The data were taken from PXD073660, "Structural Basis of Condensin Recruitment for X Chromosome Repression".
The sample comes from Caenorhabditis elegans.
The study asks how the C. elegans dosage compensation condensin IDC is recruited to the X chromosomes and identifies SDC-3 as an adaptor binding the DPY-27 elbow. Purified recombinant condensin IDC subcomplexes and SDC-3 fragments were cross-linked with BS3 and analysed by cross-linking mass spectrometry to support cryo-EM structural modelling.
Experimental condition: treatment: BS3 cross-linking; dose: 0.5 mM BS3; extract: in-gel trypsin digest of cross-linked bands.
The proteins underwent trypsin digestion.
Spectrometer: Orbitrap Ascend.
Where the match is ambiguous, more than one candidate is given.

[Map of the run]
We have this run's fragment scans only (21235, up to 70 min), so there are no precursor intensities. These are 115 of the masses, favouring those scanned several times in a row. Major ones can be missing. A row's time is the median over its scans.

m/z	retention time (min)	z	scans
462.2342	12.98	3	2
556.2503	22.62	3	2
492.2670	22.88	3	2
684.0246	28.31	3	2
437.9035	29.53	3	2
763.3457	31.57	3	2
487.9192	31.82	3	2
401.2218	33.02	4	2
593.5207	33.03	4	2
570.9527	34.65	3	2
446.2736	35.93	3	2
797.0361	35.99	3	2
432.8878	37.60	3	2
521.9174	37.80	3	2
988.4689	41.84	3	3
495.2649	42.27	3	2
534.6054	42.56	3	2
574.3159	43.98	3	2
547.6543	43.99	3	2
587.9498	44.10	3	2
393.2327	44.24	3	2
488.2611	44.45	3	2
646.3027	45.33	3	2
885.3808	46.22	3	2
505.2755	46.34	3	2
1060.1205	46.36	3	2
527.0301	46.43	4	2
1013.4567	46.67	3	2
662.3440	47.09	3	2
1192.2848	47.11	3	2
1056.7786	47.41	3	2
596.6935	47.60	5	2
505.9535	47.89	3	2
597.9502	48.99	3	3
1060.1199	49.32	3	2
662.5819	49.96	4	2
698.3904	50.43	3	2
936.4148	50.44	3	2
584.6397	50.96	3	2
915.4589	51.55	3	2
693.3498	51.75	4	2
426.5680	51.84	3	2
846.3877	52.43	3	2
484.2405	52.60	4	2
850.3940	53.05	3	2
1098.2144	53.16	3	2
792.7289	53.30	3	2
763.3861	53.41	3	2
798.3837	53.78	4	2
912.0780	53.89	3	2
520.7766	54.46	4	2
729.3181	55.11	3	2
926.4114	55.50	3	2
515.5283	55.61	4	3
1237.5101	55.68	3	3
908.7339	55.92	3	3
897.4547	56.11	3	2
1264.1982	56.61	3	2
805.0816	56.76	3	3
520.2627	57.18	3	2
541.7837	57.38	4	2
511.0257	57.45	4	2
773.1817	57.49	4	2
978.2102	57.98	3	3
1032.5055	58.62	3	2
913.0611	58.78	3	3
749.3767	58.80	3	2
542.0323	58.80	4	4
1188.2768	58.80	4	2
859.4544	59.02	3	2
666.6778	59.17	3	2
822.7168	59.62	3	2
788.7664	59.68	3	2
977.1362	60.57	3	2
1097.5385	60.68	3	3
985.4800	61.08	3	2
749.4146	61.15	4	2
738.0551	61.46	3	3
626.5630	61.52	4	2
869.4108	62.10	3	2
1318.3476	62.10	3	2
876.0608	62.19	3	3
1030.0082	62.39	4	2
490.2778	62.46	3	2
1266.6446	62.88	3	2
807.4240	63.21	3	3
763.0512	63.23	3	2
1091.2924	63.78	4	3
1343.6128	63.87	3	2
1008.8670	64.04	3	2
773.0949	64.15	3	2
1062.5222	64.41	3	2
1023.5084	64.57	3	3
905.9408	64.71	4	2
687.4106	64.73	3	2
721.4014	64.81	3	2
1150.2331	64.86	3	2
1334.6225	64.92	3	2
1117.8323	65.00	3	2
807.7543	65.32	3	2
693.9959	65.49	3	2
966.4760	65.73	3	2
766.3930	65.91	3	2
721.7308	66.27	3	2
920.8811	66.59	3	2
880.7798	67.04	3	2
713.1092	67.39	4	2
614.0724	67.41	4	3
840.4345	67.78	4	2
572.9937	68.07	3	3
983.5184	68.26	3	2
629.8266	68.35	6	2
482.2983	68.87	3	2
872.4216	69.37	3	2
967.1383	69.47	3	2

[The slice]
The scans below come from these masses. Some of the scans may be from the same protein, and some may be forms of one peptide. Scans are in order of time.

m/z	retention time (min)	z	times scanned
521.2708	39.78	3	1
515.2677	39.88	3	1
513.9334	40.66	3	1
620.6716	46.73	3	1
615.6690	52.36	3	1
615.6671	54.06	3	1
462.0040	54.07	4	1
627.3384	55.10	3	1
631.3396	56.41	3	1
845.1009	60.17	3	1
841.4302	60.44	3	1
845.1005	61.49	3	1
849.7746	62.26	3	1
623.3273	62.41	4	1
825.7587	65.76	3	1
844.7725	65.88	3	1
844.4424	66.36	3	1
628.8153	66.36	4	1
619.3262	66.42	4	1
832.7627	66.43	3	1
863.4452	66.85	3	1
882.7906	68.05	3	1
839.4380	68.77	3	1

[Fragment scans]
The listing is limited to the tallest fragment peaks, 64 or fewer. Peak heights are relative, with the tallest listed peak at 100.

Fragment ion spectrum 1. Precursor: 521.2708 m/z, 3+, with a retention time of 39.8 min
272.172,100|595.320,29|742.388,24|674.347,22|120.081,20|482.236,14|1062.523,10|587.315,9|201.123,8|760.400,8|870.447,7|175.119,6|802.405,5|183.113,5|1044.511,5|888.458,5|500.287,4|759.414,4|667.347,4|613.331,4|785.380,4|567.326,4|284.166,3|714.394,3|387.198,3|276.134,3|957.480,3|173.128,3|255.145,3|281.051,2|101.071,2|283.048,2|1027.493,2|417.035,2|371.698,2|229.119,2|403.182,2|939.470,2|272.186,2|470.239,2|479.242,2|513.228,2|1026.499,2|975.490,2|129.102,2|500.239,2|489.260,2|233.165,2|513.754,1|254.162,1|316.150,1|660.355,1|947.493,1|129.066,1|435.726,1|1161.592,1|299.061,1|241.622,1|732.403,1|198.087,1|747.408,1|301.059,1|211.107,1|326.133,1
Identified fragments:
| m/z | ion |
|---|---|
| 175.119 | y1 +R |
| 272.172 | y2 +P |
| 387.198 | y3 +D |
| 500.287 | y4 +I |
| 587.315 | y5 +S |
| 674.347 | y6 +S |
| 802.405 | y7 +Q |
| 667.347 | y11^2+ |
| 229.119 | b2 +EV |
| 613.331 | b5 +DRI |
| 760.400 | b6 +F |
| 888.458 | b7 +Q |
| 975.490 | b8 +S |
| 1062.523 | b9 +S |
| 254.162 | y2-18 |
| 255.145 | y2-17 |
| 785.380 | y7-17 |
| 211.107 | b2-18 |
| 326.133 | b3-18 |
| 482.236 | b4-18 |
| 241.622 | b4-18^2+ |
| 595.320 | b5-18 |
| 742.388 | b6-18 |
| 371.698 | b6-18^2+ |
| 870.447 | b7-18 |
| 435.726 | b7-18^2+ |
| 957.480 | b8-18 |
| 479.242 | b8-18^2+ |
| 1044.511 | b9-18 |
| 201.123 | a2 |
| 316.150 | a3 |
| 732.403 | a6 |
| 947.493 | a8 |
| 276.134 | int. FQ |
| 403.182 | int. SSID |
| 101.071 | Imm-Q |
| 120.081 | Imm-F |
Interpretation: EVDRIFQSSIDPR (99%)

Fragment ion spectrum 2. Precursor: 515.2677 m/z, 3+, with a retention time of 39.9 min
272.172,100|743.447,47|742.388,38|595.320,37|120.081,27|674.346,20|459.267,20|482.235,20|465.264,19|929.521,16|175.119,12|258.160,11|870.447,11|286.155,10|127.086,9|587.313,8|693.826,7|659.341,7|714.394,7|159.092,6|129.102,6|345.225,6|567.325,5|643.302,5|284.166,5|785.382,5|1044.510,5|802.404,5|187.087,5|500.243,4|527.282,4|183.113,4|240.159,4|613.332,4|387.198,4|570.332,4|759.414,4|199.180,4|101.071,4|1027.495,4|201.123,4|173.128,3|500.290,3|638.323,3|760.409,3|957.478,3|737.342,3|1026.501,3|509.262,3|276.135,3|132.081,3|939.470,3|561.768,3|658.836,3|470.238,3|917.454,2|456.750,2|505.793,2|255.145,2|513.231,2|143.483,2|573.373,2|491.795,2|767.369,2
Identified fragments: none
Interpretation: unassigned

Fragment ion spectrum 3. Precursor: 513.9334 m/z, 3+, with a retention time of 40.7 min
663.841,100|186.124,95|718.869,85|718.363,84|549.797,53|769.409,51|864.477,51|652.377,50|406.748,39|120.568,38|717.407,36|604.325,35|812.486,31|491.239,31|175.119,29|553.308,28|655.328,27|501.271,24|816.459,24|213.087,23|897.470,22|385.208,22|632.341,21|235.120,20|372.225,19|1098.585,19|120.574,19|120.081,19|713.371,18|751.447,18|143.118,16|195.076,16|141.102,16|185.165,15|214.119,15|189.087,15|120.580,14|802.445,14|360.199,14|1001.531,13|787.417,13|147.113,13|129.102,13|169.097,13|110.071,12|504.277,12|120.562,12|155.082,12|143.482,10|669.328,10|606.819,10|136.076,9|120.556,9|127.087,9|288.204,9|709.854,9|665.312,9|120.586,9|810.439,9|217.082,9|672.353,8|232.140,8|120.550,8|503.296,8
Identified fragments:
| m/z | ion |
|---|---|
| 175.119 | y1 +R |
| 232.140 | y2 +G |
| 360.199 | y3 +Q |
| 491.239 | y4 +M |
| 604.325 | y5 +I |
| 717.407 | y6 +L |
| 864.477 | y7 +F |
| 1001.531 | y8 +H |
| 501.271 | y8^2+ |
| 1098.585 | y9 +P |
| 549.797 | y9^2+ |
| 606.819 | y10^2+ +N |
| 663.841 | y11^2+ +N |
| 713.371 | y12^2+ +V |
| 214.119 | b2 +NV |
| 655.328 | y11-17^2+ |
| 186.124 | a2 |
| 110.071 | Imm-H |
| 120.081 | Imm-F |
Interpretation: NVNNPHFLIMQGR (99%)

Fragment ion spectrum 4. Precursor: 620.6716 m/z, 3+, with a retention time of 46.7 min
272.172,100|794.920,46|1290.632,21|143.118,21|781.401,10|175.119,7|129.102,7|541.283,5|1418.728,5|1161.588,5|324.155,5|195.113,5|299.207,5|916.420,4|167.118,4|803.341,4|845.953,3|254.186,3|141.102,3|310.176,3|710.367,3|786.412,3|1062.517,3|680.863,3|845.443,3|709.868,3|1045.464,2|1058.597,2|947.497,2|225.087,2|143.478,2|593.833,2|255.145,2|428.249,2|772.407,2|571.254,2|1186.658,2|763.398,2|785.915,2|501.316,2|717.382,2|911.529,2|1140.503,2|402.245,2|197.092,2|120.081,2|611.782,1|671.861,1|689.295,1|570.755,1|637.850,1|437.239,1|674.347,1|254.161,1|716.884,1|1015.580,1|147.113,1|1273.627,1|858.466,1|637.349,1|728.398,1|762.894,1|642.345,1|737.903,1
Relative to scan 1, the neutral mass is about 298.20 Da heavier. Recurring here: that scan's y1, y2 and y6. Shifted by that mass: that scan's b5 to 911.529 (b7 here), b6 to 1058.597 (b8 here), b7 to 1186.658 (b9 here).
Identified fragments:
| m/z | ion |
|---|---|
| 175.119 | y1 +R |
| 272.172 | y2 +P |
| 674.347 | y6 |
| 716.884 | y12^2+ |
| 781.401 | y13^2+ +E |
| 845.443 | y14^2+ +K |
| 299.207 | b2 +(cam)-LK |
| 428.249 | b3 +E |
| 642.345 | b5 +VD |
| 911.529 | b7 +RI |
| 1058.597 | b8 +F |
| 1186.658 | b9 +Q |
| 593.833 | b9^2+ |
| 637.349 | b10^2+ +S |
| 680.863 | b11^2+ +S |
| 794.920 | b13^2+ +ID |
| 254.161 | y2-18 |
| 255.145 | y2-17 |
| 141.102 | b2-18^2+ |
| 671.861 | b11-18^2+ |
| 728.398 | b12-18^2+ |
| 785.915 | b13-18^2+ |
| 786.412 | b13-17^2+ |
| 143.118 | a1 |
| 120.081 | Imm-F |
| 637.850 | b10^2+ isotope |
| 717.382 | y12^2+ isotope |
Interpretation: (cam)-LKEVDRIFQSSIDPR (60%); LK(cam)EVDRIFQSSIDPR (25%)

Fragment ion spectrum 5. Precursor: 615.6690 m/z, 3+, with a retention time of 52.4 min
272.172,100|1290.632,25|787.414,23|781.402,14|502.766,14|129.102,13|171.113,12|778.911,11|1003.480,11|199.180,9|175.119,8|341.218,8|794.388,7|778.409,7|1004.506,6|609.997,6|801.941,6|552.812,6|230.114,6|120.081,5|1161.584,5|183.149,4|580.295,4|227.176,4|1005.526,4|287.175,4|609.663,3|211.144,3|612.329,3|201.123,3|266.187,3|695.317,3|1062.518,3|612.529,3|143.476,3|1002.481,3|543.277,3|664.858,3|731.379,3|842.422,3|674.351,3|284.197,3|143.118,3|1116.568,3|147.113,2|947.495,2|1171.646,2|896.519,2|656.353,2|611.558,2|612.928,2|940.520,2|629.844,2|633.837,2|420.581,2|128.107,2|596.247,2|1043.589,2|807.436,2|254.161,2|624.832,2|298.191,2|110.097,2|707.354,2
Against scan 1, this peptide measures about 283.19 Da heavier. Shared peaks include that scan's y1, y2 and y6. Moved by the same mass: that scan's b5 to 896.519 (b7 here), b6 to 1043.589 (b8 here), b7 to 1171.646 (b9 here).
Identified fragments:
| m/z | ion |
|---|---|
| 175.119 | y1 +R |
| 272.172 | y2 +P |
| 674.351 | y6 |
| 781.402 | y13^2+ |
| 284.197 | b2 +(ac)-LK |
| 896.519 | b7 |
| 1043.589 | b8 +F |
| 1171.646 | b9 +Q |
| 629.844 | b10^2+ +S |
| 787.414 | b13^2+ +SID |
| 254.161 | y2-18 |
| 266.187 | b2-18 |
| 778.409 | b13-18^2+ |
| 128.107 | a1 |
| 609.663 | precursor-18^3+ |
| 609.997 | precursor-17^3+ |
| 201.123 | int. SI |
| 120.081 | Imm-F |
| 778.911 | b13-18^2+ isotope |
Interpretation: (ac)-LKEVDRIFQSSIDPR (85%)

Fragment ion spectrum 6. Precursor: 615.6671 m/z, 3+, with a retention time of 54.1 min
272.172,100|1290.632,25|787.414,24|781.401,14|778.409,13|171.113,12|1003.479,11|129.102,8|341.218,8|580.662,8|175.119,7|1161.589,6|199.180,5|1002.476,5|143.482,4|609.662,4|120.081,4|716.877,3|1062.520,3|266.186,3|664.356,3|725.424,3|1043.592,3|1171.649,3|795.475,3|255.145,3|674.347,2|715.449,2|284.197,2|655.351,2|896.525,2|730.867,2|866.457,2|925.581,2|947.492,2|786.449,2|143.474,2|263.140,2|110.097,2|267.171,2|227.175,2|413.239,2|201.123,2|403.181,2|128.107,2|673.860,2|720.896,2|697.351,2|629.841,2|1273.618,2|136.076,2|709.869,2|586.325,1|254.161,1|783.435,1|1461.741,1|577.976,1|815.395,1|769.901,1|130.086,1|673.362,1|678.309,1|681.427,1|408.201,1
Same precursor as scan 5, but 2 min later. Shared peaks include that scan's b8, b9, b10^2+, b13^2+, y1, y2, y6 and y13^2+.
Identified fragments:
| m/z | ion |
|---|---|
| 175.119 | y1 +R |
| 272.172 | y2 +P |
| 674.347 | y6 |
| 716.877 | y12^2+ |
| 781.401 | y13^2+ +E |
| 284.197 | b2 +(ac)-LK |
| 413.239 | b3 +E |
| 783.435 | b6 +VDR |
| 896.525 | b7 +I |
| 1043.592 | b8 +F |
| 1171.649 | b9 +Q |
| 586.325 | b9^2+ |
| 629.841 | b10^2+ +S |
| 673.362 | b11^2+ +S |
| 787.414 | b13^2+ +ID |
| 254.161 | y2-18 |
| 255.145 | y2-17 |
| 266.186 | b2-18 |
| 267.171 | b2-17 |
| 664.356 | b11-18^2+ |
| 720.896 | b12-18^2+ |
| 778.409 | b13-18^2+ |
| 128.107 | a1 |
| 609.662 | precursor-18^3+ |
| 201.123 | int. SI |
| 403.181 | int. SSID |
| 120.081 | Imm-F |
| 673.860 | b11^2+ isotope |
Interpretation: (ac)-LKEVDRIFQSSIDPR (80%); LK(ac)EVDRIFQSSIDPR (5%)

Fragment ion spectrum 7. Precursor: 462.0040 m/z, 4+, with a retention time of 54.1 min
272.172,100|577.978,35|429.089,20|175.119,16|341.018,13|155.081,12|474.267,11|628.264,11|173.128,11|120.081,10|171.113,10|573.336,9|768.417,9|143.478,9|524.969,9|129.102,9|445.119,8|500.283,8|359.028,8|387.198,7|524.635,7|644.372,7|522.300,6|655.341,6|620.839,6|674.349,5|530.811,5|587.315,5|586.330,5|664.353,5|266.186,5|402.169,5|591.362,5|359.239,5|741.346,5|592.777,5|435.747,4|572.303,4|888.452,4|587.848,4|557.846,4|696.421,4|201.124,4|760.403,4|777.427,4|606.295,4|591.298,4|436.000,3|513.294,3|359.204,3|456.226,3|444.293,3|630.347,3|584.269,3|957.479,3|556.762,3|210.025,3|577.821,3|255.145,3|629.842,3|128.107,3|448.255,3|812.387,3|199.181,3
The same neutral mass as scan 5, in a different charge state, but 2 min later. The peaks in common include scan 5's b10^2+, y1, y2 and y6.
Identified fragments:
| m/z | ion |
|---|---|
| 175.119 | y1 +R |
| 272.172 | y2 +P |
| 387.198 | y3 +D |
| 500.283 | y4 +I |
| 587.315 | y5 +S |
| 674.349 | y6 +S |
| 522.300 | b8^2+ |
| 586.330 | b9^2+ +Q |
| 629.842 | b10^2+ +S |
| 255.145 | y2-17 |
| 266.186 | b2-18 |
| 513.294 | b8-18^2+ |
| 577.821 | b9-17^2+ |
| 620.839 | b10-18^2+ |
| 664.353 | b11-18^2+ |
| 128.107 | a1 |
| 120.081 | Imm-F |
| 630.347 | b10^2+ isotope |
Interpretation: (ac)-LKEVDRIFQSSIDPR (80%)

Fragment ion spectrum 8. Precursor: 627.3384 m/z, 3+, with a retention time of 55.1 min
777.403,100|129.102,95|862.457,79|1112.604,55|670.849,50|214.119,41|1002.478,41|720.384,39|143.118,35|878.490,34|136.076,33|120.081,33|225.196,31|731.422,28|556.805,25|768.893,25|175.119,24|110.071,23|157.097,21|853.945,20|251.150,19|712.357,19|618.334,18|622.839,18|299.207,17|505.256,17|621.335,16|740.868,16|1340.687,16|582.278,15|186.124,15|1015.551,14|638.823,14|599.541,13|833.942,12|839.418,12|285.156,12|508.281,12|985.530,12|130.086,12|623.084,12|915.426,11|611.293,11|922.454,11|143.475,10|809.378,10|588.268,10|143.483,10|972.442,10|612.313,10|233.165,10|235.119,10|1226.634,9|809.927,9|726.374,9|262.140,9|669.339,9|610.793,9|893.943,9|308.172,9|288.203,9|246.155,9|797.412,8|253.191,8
Identified fragments:
| m/z | ion |
|---|---|
| 246.155 | y2 +GR(me) |
| 505.256 | y4 +MQ |
| 618.334 | y5 +I |
| 731.422 | y6 +L |
| 878.490 | y7 +F |
| 1015.551 | y8 +H |
| 508.281 | y8^2+ |
| 1112.604 | y9 +P |
| 556.805 | y9^2+ |
| 1226.634 | y10 +N |
| 1340.687 | y11 +N |
| 670.849 | y11^2+ |
| 720.384 | y12^2+ +V |
| 777.403 | y13^2+ +N |
| 833.942 | y14^2+ +L |
| 862.457 | y15^2+ +G |
| 157.097 | b2 +GV |
| 214.119 | b3 +G |
| 768.893 | y13-17^2+ |
| 853.945 | y15-17^2+ |
| 129.102 | a2 |
| 186.124 | a3 |
| 621.335 | precursor-18^3+ |
| 235.119 | int. PH |
| 285.156 | int. GLN |
| 110.071 | Imm-H |
| 120.081 | Imm-F |
Interpretation: GVGLNVNNPHFLIMQGR(me) (55%)

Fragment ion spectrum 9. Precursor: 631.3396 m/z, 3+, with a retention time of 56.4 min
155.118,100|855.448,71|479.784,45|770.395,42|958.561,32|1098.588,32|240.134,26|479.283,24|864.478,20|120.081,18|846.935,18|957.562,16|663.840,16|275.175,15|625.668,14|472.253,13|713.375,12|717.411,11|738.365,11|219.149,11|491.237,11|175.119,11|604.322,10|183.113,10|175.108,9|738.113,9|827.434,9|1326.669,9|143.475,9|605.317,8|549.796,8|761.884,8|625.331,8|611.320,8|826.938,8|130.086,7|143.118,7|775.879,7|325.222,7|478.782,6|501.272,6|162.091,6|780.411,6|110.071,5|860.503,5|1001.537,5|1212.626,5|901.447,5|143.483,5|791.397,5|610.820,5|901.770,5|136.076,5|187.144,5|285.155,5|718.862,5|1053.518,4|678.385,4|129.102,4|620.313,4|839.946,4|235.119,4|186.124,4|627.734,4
Relative to scan 3, the neutral mass is about 352.22 Da heavier. The peaks in common include scan 3's y6, y7, y8, y8^2+, y9, y9^2+, y11^2+ and y12^2+.
Identified fragments:
| m/z | ion |
|---|---|
| 175.119 | y1 +R |
| 491.237 | y4 +MQG |
| 604.322 | y5 +I |
| 717.411 | y6 +L |
| 864.478 | y7 +F |
| 1001.537 | y8 +H |
| 501.272 | y8^2+ |
| 1098.588 | y9 +P |
| 549.796 | y9^2+ |
| 1212.626 | y10 +N |
| 1326.669 | y11 +N |
| 663.840 | y11^2+ |
| 713.375 | y12^2+ +V |
| 770.395 | y13^2+ +N |
| 826.938 | y14^2+ +L |
| 855.448 | y15^2+ +G |
| 183.113 | b2 +(+26)-GV |
| 240.134 | b3 +G |
| 761.884 | y13-17^2+ |
| 846.935 | y15-17^2+ |
| 155.118 | a2 |
| 625.331 | precursor-18^3+ |
| 235.119 | int. PH |
| 285.155 | int. GLN |
| 110.071 | Imm-H |
| 120.081 | Imm-F |
| 625.668 | precursor-18^3+ isotope |
| 827.434 | y14^2+ isotope |
Interpretation: (+26)-GVGLNVNNPHFLIMQGR (80%)

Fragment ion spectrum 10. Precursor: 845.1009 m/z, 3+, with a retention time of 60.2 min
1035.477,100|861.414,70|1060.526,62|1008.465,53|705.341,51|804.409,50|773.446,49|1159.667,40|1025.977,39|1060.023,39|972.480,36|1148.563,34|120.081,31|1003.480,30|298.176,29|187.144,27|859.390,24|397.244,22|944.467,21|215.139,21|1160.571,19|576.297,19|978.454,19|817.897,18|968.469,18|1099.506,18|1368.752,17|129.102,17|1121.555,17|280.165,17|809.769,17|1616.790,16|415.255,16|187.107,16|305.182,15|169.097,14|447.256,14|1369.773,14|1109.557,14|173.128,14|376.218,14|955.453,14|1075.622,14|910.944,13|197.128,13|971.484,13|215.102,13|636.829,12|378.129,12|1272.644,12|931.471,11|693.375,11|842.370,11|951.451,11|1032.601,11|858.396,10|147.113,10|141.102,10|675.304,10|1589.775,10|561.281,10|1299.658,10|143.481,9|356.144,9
Identified fragments: none
Interpretation: unassigned

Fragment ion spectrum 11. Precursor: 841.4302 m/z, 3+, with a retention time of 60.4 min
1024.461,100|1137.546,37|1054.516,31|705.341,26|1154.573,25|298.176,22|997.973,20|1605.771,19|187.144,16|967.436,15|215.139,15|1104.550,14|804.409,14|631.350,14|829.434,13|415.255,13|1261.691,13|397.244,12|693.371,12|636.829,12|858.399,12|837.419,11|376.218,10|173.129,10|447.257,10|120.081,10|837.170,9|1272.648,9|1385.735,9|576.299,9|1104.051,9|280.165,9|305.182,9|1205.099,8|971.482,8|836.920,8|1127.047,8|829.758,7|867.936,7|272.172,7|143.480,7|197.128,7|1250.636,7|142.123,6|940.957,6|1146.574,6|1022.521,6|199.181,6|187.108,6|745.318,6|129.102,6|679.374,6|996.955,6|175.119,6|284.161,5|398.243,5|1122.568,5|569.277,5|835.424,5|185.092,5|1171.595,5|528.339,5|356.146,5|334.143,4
Identified fragments:
| m/z | ion |
|---|---|
| 305.182 | y3 +GTK |
| 376.218 | y4 +A |
| 447.257 | y5 +A |
| 576.299 | y6 +E |
| 705.341 | y7 +E |
| 804.409 | y8 +V |
| 967.436 | y9 +M(diox) |
| 1024.461 | y10 +G |
| 1137.546 | y11 +L |
| 569.277 | y11^2+ |
| 1250.636 | y12 +I |
| 1605.771 | y15 +PEE |
| 940.957 | y17^2+ +M(ox)K |
| 997.973 | y18^2+ +N |
| 1054.516 | y19^2+ +L |
| 1104.051 | y20^2+ +V |
| 1154.573 | y21^2+ +T |
| 1205.099 | y22^2+ +T |
| 215.139 | b2 +IT |
| 415.255 | b4 +TV |
| 528.339 | b5 +L |
| 1272.648 | b11 |
| 636.829 | b11^2+ |
| 1385.735 | b12 +I |
| 693.371 | b12^2+ |
| 129.102 | y1-18 |
| 1022.521 | y19-64^2+ |
| 1122.568 | y21-64^2+ |
| 197.128 | b2-18 |
| 298.176 | b3-18 |
| 397.244 | b4-18 |
| 187.144 | a2 |
| 835.424 | precursor-18^3+ |
| 334.143 | int. LGM(diox) |
| 356.146 | int. PEE |
| 1104.550 | y20^2+ isotope |
Interpretation: ITTVLNM(ox)KPEEILGM(diox)VEEAAGTK (90%)

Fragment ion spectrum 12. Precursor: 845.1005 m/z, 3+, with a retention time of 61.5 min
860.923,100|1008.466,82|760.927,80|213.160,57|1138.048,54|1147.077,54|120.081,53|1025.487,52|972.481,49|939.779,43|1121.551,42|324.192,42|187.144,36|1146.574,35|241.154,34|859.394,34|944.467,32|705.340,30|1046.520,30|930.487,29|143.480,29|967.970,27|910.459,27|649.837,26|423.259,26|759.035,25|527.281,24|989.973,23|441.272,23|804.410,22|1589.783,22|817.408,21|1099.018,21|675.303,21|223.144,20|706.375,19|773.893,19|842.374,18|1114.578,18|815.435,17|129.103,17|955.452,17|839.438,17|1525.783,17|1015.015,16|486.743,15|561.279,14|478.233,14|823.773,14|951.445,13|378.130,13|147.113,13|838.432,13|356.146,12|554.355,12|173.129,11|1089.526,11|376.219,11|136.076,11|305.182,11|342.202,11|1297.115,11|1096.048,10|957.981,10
Identified fragments:
| m/z | ion |
|---|---|
| 147.113 | y1 +K |
| 305.182 | y3 +GT |
| 376.219 | y4 +A |
| 705.340 | y7 +EEA |
| 804.410 | y8 +V |
| 951.445 | y9 +M(ox) |
| 1008.466 | y10 +G |
| 1121.551 | y11 +L |
| 561.279 | y11^2+ |
| 1589.783 | y15 |
| 129.103 | y1-18 |
| 944.467 | y10-64 |
| 1525.783 | y15-64 |
| 187.144 | a2 |
| 823.773 | precursor-64^3+ |
Interpretation: ITTVLNMK(carb)PEEILGM(ox)VEEAAGTK (30%); (carb)-ITTVLNMKPEEILGM(ox)VEEAAGTK (10%)

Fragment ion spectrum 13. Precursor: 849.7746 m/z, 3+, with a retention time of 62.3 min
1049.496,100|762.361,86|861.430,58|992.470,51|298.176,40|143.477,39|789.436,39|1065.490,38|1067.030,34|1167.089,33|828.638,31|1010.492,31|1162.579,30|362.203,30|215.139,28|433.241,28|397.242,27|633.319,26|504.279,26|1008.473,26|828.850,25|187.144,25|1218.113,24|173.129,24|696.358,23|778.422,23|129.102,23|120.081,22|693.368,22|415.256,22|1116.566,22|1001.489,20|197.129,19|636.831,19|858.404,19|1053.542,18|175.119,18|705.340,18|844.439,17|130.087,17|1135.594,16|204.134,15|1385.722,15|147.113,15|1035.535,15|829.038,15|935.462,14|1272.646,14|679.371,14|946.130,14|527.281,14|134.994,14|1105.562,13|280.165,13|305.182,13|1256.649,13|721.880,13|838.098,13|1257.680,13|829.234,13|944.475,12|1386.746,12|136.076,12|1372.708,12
Identified fragments: none
Interpretation: no confident match

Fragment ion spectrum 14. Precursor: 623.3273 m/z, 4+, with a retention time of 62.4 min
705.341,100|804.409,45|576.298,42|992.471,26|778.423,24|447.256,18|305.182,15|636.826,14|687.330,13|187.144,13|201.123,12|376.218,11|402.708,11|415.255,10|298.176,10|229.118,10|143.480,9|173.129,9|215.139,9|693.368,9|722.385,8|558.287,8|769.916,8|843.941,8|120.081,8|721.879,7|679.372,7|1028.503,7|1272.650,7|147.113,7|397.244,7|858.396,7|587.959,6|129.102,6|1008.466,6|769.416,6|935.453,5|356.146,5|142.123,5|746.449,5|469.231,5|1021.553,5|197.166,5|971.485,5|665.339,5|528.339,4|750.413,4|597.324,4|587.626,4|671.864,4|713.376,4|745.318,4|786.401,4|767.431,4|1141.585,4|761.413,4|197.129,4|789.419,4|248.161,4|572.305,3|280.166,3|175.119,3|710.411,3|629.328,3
Relative to scan 11, this peptide measures about 31.99 Da lighter. Shared peaks include scan 11's b11^2+, b12^2+, y3, y4, y5, y6, y7 and y8. Moved by the same mass: that scan's y9 to 935.453, y10 to 992.471.
Identified fragments:
| m/z | ion |
|---|---|
| 147.113 | y1 +K |
| 248.161 | y2 +T |
| 305.182 | y3 +G |
| 376.218 | y4 +A |
| 447.256 | y5 +A |
| 576.298 | y6 +E |
| 705.341 | y7 +E |
| 804.409 | y8 +V |
| 402.708 | y8^2+ |
| 935.453 | y9 +M |
| 992.471 | y10 +G |
| 215.139 | b2 +IT |
| 415.255 | b4 +TV |
| 528.339 | b5 +L |
| 789.419 | b7 +NM(ox) |
| 572.305 | b10^2+ +KPE |
| 1272.650 | b11 +E |
| 636.826 | b11^2+ |
| 693.368 | b12^2+ +I |
| 778.423 | b14^2+ +LG |
| 843.941 | b15^2+ +M |
| 129.102 | y1-18 |
| 558.287 | y6-18 |
| 687.330 | y7-18 |
| 786.401 | y8-18 |
| 665.339 | y13-18^2+ |
| 197.129 | b2-18 |
| 298.176 | b3-18 |
| 397.244 | b4-18 |
| 769.416 | b14-18^2+ |
| 769.916 | b14-17^2+ |
| 187.144 | a2 |
| 173.129 | int. TV-28 |
| 201.123 | int. TV |
| 229.118 | int. VE |
| 356.146 | int. PEE |
| 469.231 | int. PEEI |
Interpretation: ITTVLNM(ox)KPEEILGMVEEAAGTK (99%)

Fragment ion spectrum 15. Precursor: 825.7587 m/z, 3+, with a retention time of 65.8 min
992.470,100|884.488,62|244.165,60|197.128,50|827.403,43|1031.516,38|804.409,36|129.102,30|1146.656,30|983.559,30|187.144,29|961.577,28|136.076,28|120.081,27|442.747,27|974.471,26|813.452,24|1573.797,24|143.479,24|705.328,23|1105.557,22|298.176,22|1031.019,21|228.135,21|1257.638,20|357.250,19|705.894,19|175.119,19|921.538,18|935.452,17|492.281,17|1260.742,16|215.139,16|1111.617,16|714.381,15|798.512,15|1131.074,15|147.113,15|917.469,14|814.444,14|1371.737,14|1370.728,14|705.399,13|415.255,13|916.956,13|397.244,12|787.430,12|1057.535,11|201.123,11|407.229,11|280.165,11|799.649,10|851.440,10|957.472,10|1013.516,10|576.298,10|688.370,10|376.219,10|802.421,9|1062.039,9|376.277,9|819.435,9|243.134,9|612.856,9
Relative to scan 14, this peptide measures about 15.03 Da lighter. Recurring here: that scan's b2, b4, y1, y4, y6, y8, y9 and y10. Moved by the same mass: that scan's b11 to 1257.638.
Identified fragments:
| m/z | ion |
|---|---|
| 147.113 | y1 +K |
| 376.219 | y4 +AGT |
| 576.298 | y6 +EA |
| 804.409 | y8 +VE |
| 935.452 | y9 +M |
| 992.470 | y10 +G |
| 1105.557 | y11 +L |
| 851.440 | y16^2+ |
| 916.956 | y17^2+ +M |
| 974.471 | y18^2+ +N(deam) |
| 1031.019 | y19^2+ +L |
| 1131.074 | y21^2+ +TV |
| 215.139 | b2 +IT |
| 415.255 | b4 +TV |
| 1257.638 | b11 |
| 1370.728 | b12 +I |
| 129.102 | y1-18 |
| 197.128 | b2-18 |
| 298.176 | b3-18 |
| 397.244 | b4-18 |
| 884.488 | b8-18 |
| 442.747 | b8-18^2+ |
| 187.144 | a2 |
| 201.123 | int. TV |
| 243.134 | int. EI |
| 1031.516 | y19^2+ isotope |
| 1371.737 | b12 isotope |
Interpretation: ITTVLN(deam)MKPEEILGMVEEAAGTK (98%)

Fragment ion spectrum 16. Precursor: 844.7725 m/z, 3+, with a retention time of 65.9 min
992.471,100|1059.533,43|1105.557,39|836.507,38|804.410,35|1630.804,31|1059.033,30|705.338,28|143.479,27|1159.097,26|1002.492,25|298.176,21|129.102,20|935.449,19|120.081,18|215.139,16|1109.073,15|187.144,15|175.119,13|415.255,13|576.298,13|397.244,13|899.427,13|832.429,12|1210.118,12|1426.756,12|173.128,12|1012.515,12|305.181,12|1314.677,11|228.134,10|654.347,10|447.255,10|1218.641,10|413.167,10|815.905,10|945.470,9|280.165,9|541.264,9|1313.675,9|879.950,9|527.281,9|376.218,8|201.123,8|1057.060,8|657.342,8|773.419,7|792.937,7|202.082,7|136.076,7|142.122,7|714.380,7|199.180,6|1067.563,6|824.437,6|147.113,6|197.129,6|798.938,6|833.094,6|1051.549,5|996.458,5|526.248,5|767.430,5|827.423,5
Against scan 14, the neutral mass is about 42.02 Da heavier. Recurring here: that scan's y3, y4, y5, y6, y7, y8, y9 and y10. Moved by the same mass, divided by the ion's charge: scan 14's b12^2+ to 714.380.
Identified fragments:
| m/z | ion |
|---|---|
| 147.113 | y1 +K |
| 305.181 | y3 +GT |
| 376.218 | y4 +A |
| 447.255 | y5 +A |
| 576.298 | y6 +E |
| 705.338 | y7 +E |
| 804.410 | y8 +V |
| 935.449 | y9 +M |
| 992.471 | y10 +G |
| 1105.557 | y11 +L |
| 1218.641 | y12 +I |
| 1059.533 | y19^2+ |
| 1210.118 | y22^2+ +TTV |
| 215.139 | b2 +IT |
| 415.255 | b4 +TV |
| 773.419 | b7 +LNM |
| 714.380 | b12^2+ |
| 129.102 | y1-18 |
| 197.129 | b2-18 |
| 298.176 | b3-18 |
| 397.244 | b4-18 |
| 187.144 | a2 |
| 173.128 | int. TV-28 |
| 201.123 | int. TV |
| 228.134 | int. LN |
Interpretation: ITTVLNMK(cm)PEEILGMVEEAAGTK (70%)

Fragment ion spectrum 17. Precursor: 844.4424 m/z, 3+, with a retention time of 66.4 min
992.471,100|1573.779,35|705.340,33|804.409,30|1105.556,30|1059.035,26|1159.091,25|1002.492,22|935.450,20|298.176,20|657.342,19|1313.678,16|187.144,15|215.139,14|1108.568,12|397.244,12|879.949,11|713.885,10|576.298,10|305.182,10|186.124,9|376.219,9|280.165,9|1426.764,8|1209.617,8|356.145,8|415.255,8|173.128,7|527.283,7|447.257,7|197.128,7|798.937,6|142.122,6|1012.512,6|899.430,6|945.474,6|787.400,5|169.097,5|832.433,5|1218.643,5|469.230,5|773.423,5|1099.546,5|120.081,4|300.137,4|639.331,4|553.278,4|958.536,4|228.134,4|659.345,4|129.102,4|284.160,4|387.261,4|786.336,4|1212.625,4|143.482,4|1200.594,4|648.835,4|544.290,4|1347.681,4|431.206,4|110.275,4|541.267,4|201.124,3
Against scan 14, the neutral mass is about 41.03 Da heavier. The peaks in common include scan 14's y3, y4, y5, y6, y7, y8, y9 and y10. Shifted by that mass, divided by the ion's charge: scan 14's b11 to 1313.678, b11^2+ to 657.342, b12^2+ to 713.885, b14^2+ to 798.937.
Identified fragments:
| m/z | ion |
|---|---|
| 305.182 | y3 +GTK |
| 376.219 | y4 +A |
| 447.257 | y5 +A |
| 576.298 | y6 +E |
| 705.340 | y7 +E |
| 804.409 | y8 +V |
| 935.450 | y9 +M |
| 992.471 | y10 +G |
| 1105.556 | y11 +L |
| 553.278 | y11^2+ |
| 1218.643 | y12 +I |
| 1347.681 | y13 +E |
| 1573.779 | y15 +PE |
| 787.400 | y15^2+ |
| 879.949 | y16^2+ +K(cam) |
| 945.474 | y17^2+ +M |
| 1002.492 | y18^2+ +N |
| 1059.035 | y19^2+ +L |
| 1108.568 | y20^2+ +V |
| 1159.091 | y21^2+ +T |
| 1209.617 | y22^2+ +T |
| 215.139 | b2 +IT |
| 415.255 | b4 +TV |
| 773.423 | b7 +LNM |
| 958.536 | b8 +K(cam) |
| 1313.678 | b11 +PEE |
| 657.342 | b11^2+ |
| 1426.764 | b12 +I |
| 713.885 | b12^2+ |
| 798.937 | b14^2+ +LG |
| 129.102 | y1-18 |
| 197.128 | b2-18 |
| 298.176 | b3-18 |
| 397.244 | b4-18 |
| 648.835 | b11-17^2+ |
| 187.144 | a2 |
| 387.261 | a4 |
| 173.128 | int. TV-28 |
| 201.124 | int. TV |
| 228.134 | int. LN |
| 356.145 | int. PEE |
| 431.206 | int. NMK(cam) |
| 469.230 | int. PEEI |
| 544.290 | int. LNMK(cam) |
| 639.331 | int. PEEILG |
Interpretation: ITTVLNMK(cam)PEEILGMVEEAAGTK (90%)

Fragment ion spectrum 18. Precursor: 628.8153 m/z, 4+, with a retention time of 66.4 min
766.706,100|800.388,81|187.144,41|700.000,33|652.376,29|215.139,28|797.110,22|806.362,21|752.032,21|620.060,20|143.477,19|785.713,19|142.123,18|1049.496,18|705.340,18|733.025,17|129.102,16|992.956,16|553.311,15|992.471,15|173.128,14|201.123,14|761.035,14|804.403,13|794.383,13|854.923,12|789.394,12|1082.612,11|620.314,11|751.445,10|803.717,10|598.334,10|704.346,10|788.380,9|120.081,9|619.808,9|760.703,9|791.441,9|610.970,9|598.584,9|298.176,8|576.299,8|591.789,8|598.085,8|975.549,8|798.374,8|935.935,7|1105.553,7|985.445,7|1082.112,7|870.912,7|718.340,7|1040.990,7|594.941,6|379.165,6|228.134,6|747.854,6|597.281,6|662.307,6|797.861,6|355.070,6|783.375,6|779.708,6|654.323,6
Against scan 17, this peptide measures about 19.07 Da lighter. Recurring here: scan 17's b2, y6, y7, y8, y10 and y11. Shifted by that mass, divided by the ion's charge: that scan's b12^2+ to 704.346, b14^2+ to 789.394, y17^2+ to 935.935, y18^2+ to 992.956, y19^2+ to 1049.496.
Identified fragments:
| m/z | ion |
|---|---|
| 576.299 | y6 |
| 705.340 | y7 +E |
| 804.403 | y8 +V |
| 992.471 | y10 +GM |
| 1105.553 | y11 +L |
| 806.362 | y15^2+ |
| 935.935 | y17^2+ +MK |
| 992.956 | y18^2+ +N |
| 662.307 | y18^3+ |
| 1049.496 | y19^2+ +L |
| 700.000 | y19^3+ |
| 733.025 | y20^3+ +V |
| 766.706 | y21^3+ +T |
| 800.388 | y22^3+ +T |
| 215.139 | b2 +IT |
| 704.346 | b12^2+ |
| 789.394 | b14^2+ +LG |
| 854.923 | b15^2+ +M |
| 129.102 | y1-18 |
| 1040.990 | y19-17^2+ |
| 298.176 | b3-18 |
| 187.144 | a2 |
| 173.128 | int. TV-28 |
| 201.123 | int. TV |
| 228.134 | int. LN |
Interpretation: ITTVLNMKPEEILGMVEEAAGTK with a calcium ion in place of two protons (+37.947 Da); the site is not settled (90%)

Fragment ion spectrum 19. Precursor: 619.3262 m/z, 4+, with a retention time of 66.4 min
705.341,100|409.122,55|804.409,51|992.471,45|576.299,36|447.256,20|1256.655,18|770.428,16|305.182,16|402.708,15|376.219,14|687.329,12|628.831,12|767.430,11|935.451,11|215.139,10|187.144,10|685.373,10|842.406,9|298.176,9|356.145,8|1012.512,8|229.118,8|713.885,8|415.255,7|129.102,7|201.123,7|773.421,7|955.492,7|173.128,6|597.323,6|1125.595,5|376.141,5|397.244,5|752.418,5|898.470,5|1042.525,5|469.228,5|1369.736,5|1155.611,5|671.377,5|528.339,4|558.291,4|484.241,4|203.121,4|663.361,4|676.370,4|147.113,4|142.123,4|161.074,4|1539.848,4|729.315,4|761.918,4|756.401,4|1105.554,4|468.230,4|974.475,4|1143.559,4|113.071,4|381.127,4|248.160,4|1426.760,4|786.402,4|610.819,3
Compared with scan 17, this peptide measures about 57.03 Da lighter. Recurring here: scan 17's y4, y5, y6, y7, y8, y9, y10 and y11. Moved by the same mass, divided by the ion's charge: that scan's b11 to 1256.655, b11^2+ to 628.831, b12 to 1369.736, b12^2+ to 685.373, b14^2+ to 770.428.
Identified fragments:
| m/z | ion |
|---|---|
| 147.113 | y1 +K |
| 248.160 | y2 +T |
| 305.182 | y3 +G |
| 376.219 | y4 +A |
| 447.256 | y5 +A |
| 576.299 | y6 +E |
| 705.341 | y7 +E |
| 804.409 | y8 +V |
| 402.708 | y8^2+ |
| 935.451 | y9 +M |
| 468.230 | y9^2+ |
| 992.471 | y10 +G |
| 1105.554 | y11 +L |
| 215.139 | b2 +IT |
| 415.255 | b4 +TV |
| 528.339 | b5 +L |
| 773.421 | b7 +NM |
| 1256.655 | b11 |
| 628.831 | b11^2+ |
| 1369.736 | b12 +I |
| 685.373 | b12^2+ |
| 1539.848 | b14 +LG |
| 770.428 | b14^2+ |
| 129.102 | y1-18 |
| 558.291 | y6-18 |
| 687.329 | y7-18 |
| 786.402 | y8-18 |
| 298.176 | b3-18 |
| 397.244 | b4-18 |
| 756.401 | b7-17 |
| 676.370 | b12-18^2+ |
| 761.918 | b14-17^2+ |
| 187.144 | a2 |
| 173.128 | int. TV-28 |
| 201.123 | int. TV |
| 229.118 | int. VE |
| 356.145 | int. PEE |
| 469.228 | int. PEEI |
| 484.241 | int. KPEE |
Interpretation: ITTVLNMKPEEILGMVEEAAGTK (99%)

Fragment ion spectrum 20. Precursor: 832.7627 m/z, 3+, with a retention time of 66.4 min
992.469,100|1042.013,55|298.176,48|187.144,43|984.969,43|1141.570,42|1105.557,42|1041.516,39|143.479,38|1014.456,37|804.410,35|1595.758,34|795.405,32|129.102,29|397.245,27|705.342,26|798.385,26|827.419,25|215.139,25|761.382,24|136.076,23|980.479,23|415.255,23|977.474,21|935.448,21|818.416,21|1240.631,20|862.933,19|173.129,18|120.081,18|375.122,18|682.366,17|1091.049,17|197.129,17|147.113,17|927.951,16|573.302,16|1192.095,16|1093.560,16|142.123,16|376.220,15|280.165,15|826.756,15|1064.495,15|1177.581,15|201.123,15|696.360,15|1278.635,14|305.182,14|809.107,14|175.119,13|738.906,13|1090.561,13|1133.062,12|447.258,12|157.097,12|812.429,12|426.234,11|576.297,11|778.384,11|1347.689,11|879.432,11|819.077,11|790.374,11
Compared with scan 19, this peptide measures about 21.99 Da heavier. Shared peaks include that scan's y4, y5, y6, y7, y8, y9, y10 and y11. Shifted by that mass, divided by the ion's charge: that scan's b11 to 1278.635, b12^2+ to 696.360.
Identified fragments:
| m/z | ion |
|---|---|
| 147.113 | y1 +K |
| 305.182 | y3 +GT |
| 376.220 | y4 +A |
| 447.258 | y5 +A |
| 576.297 | y6 +E |
| 705.342 | y7 +E |
| 804.410 | y8 +V |
| 935.448 | y9 +M |
| 992.469 | y10 +G |
| 1105.557 | y11 +L |
| 1347.689 | y13 +EI |
| 1595.758 | y15 +PE(na) |
| 798.385 | y15^2+ |
| 927.951 | y17^2+ +MK |
| 984.969 | y18^2+ +N |
| 1041.516 | y19^2+ +L |
| 1091.049 | y20^2+ +V |
| 1141.570 | y21^2+ +T |
| 761.382 | y21^3+ |
| 1192.095 | y22^2+ +T |
| 215.139 | b2 +IT |
| 415.255 | b4 +TV |
| 1278.635 | b11 |
| 696.360 | b12^2+ +I |
| 129.102 | y1-18 |
| 1133.062 | y21-17^2+ |
| 197.129 | b2-18 |
| 298.176 | b3-18 |
| 397.245 | b4-18 |
| 187.144 | a2 |
| 826.756 | precursor-18^3+ |
| 173.129 | int. TV-28 |
| 201.123 | int. TV |
| 1042.013 | y19^2+ isotope |
Interpretation: ITTVLNMKPEEILGMVEEAAGTK with a sodium ion in place of a proton (+21.982 Da) (unlocalised) (90%)

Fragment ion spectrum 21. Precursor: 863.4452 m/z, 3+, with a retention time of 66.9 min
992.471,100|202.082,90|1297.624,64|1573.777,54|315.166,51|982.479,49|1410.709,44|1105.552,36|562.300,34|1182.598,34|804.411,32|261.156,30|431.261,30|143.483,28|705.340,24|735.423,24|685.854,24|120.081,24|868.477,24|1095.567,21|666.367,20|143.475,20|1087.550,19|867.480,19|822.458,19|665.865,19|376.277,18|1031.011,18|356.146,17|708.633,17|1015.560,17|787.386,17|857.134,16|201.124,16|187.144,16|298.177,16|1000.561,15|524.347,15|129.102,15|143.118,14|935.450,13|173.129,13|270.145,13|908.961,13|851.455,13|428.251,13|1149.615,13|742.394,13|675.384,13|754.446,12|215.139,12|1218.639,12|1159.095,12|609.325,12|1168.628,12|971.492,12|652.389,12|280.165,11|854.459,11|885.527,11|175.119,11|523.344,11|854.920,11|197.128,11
Identified fragments: none
Interpretation: not identified

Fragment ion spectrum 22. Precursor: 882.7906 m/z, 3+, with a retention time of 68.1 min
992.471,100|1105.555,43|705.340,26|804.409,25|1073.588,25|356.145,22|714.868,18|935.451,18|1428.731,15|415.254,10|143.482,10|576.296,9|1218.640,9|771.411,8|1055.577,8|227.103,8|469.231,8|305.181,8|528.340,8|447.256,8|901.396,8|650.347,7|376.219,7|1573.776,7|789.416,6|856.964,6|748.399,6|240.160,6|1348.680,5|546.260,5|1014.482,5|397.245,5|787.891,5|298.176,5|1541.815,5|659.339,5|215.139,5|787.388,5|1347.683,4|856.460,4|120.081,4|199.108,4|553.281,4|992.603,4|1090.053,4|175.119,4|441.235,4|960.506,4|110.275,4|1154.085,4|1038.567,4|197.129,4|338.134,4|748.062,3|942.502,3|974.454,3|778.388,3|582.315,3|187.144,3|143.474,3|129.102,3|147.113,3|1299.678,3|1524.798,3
Relative to scan 14, the neutral mass is about 156.07 Da heavier. Recurring here: scan 14's y3, y4, y5, y6, y7, y8, y9 and y10.
Identified fragments:
| m/z | ion |
|---|---|
| 147.113 | y1 +K |
| 305.181 | y3 +GT |
| 376.219 | y4 +A |
| 447.256 | y5 +A |
| 576.296 | y6 +E |
| 705.340 | y7 +E |
| 804.409 | y8 +V |
| 935.451 | y9 +M |
| 992.471 | y10 +G |
| 1105.555 | y11 +L |
| 553.281 | y11^2+ |
| 1218.640 | y12 +I |
| 1347.683 | y13 +E |
| 1573.776 | y15 +PE |
| 787.388 | y15^2+ |
| 129.102 | y1-18 |
| 974.454 | y10-18 |
| 778.388 | y15-18^2+ |
| 1524.798 | b13-17 |
| 187.144 | int. IT-28 |
| 197.129 | int. IT-18 |
| 199.108 | int. PE-28 |
| 215.139 | int. IT |
| 227.103 | int. PE |
| 338.134 | int. PEE-18 |
| 356.145 | int. PEE |
| 415.254 | int. ITTV |
| 469.231 | int. PEEI |
| 582.315 | int. PEEIL |
| 787.891 | y15^2+ isotope |
| 1348.680 | y13 isotope |
Interpretation: RITTVLNM(ox)KPEEILGMVEEAAGTK (90%)

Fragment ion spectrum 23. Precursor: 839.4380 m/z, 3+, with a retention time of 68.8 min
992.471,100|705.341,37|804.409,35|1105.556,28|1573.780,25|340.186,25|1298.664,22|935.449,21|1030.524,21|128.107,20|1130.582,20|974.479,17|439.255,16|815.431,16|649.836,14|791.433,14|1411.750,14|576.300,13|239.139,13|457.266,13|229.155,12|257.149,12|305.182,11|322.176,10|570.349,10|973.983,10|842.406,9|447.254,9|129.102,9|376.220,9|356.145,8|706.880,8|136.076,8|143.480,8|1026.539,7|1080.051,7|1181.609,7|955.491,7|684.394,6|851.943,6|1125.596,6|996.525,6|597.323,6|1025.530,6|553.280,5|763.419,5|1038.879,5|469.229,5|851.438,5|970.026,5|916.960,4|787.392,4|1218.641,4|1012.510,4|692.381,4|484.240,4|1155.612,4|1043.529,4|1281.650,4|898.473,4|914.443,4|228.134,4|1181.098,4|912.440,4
Against scan 17, this peptide measures about 15.01 Da lighter. The peaks in common include scan 17's y8, y9, y10, y11, y11^2+, y12, y15 and y15^2+. Shifted by that mass, divided by the ion's charge: scan 17's b11 to 1298.664, b11^2+ to 649.836, b12 to 1411.750, b14^2+ to 791.433.
Identified fragments:
| m/z | ion |
|---|---|
| 305.182 | y3 +GTK |
| 376.220 | y4 +A |
| 447.254 | y5 +A |
| 576.300 | y6 +E |
| 705.341 | y7 +E |
| 804.409 | y8 +V |
| 935.449 | y9 +M |
| 992.471 | y10 +G |
| 1105.556 | y11 +L |
| 553.280 | y11^2+ |
| 1218.641 | y12 +I |
| 1573.780 | y15 +PEE |
| 787.392 | y15^2+ |
| 851.438 | y16^2+ +K |
| 916.960 | y17^2+ +M |
| 973.983 | y18^2+ +N |
| 1030.524 | y19^2+ +L |
| 1080.051 | y20^2+ +V |
| 1130.582 | y21^2+ +T |
| 1181.098 | y22^2+ +T |
| 257.149 | b2 +(ac)-IT |
| 457.266 | b4 +TV |
| 570.349 | b5 +L |
| 684.394 | b6 +N |
| 815.431 | b7 +M |
| 1298.664 | b11 |
| 649.836 | b11^2+ |
| 1411.750 | b12 +I |
| 791.433 | b14^2+ +LG |
| 129.102 | y1-18 |
| 239.139 | b2-18 |
| 340.186 | b3-18 |
| 439.255 | b4-18 |
| 1281.650 | b11-17 |
| 128.107 | a1 |
| 229.155 | a2 |
| 228.134 | int. LN |
| 356.145 | int. PEE |
| 469.229 | int. PEEI |
| 484.240 | int. KPEE |
| 851.943 | y16^2+ isotope |
| 974.479 | y18^2+ isotope |
| 1181.609 | y22^2+ isotope |
Interpretation: (ac)-ITTVLNMKPEEILGMVEEAAGTK (85%)

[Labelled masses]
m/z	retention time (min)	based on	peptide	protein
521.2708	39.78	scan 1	EVDRIFQSSIDPR	mix-1
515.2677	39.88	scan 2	unassigned	-
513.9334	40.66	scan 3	NVNNPHFLIMQGR	mix-1
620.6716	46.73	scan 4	(cam)-LKEVDRIFQSSIDPR (site uncertain)	mix-1
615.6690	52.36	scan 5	(ac)-LKEVDRIFQSSIDPR	mix-1
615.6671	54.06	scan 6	(ac)-LKEVDRIFQSSIDPR (site uncertain)	mix-1
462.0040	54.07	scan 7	(ac)-LKEVDRIFQSSIDPR (uncertain)	mix-1, if the peptide is right
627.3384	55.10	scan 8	GVGLNVNNPHFLIMQGR(me) (uncertain)	mix-1, if the peptide is right
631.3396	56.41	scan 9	(+26)-GVGLNVNNPHFLIMQGR (uncertain)	mix-1, if the peptide is right
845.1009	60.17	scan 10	unassigned	-
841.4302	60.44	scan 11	ITTVLNM(ox)KPEEILGM(diox)VEEAAGTK	mix-1
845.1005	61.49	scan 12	ITTVLNMK(carb)PEEILGM(ox)VEEAAGTK (only a guess)	mix-1, if the peptide is right
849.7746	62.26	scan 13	unassigned	-
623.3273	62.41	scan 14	ITTVLNM(ox)KPEEILGMVEEAAGTK	mix-1
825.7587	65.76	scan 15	ITTVLN(deam)MKPEEILGMVEEAAGTK	mix-1
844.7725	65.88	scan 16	ITTVLNMK(cm)PEEILGMVEEAAGTK (uncertain)	mix-1, if the peptide is right
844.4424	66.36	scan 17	ITTVLNMK(cam)PEEILGMVEEAAGTK	mix-1
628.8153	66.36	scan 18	ITTVLNMKPEEILGMVEEAAGTK + a calcium ion in place of two protons (+37.947 Da) (site open)	mix-1
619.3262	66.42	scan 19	ITTVLNMKPEEILGMVEEAAGTK	mix-1
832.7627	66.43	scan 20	ITTVLNMKPEEILGMVEEAAGTK + a sodium ion in place of a proton (+21.982 Da) (site open)	mix-1
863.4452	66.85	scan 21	unassigned	-
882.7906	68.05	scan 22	RITTVLNM(ox)KPEEILGMVEEAAGTK	mix-1
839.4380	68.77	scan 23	(ac)-ITTVLNMKPEEILGMVEEAAGTK	mix-1

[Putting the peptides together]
- Scans 1, 3, 4, 5, 6, 11, 14, 15, 17, 18, 19, 20, 22 and 23: 5 peptides of Mitotic chromosome and X-chromosome-associated protein mix-1 (mix-1, Q09591). These scans cover residues 138-173 and 193-207 of its 1244 residues. Scans 7, 8, 9, 12 and 16 may belong here too.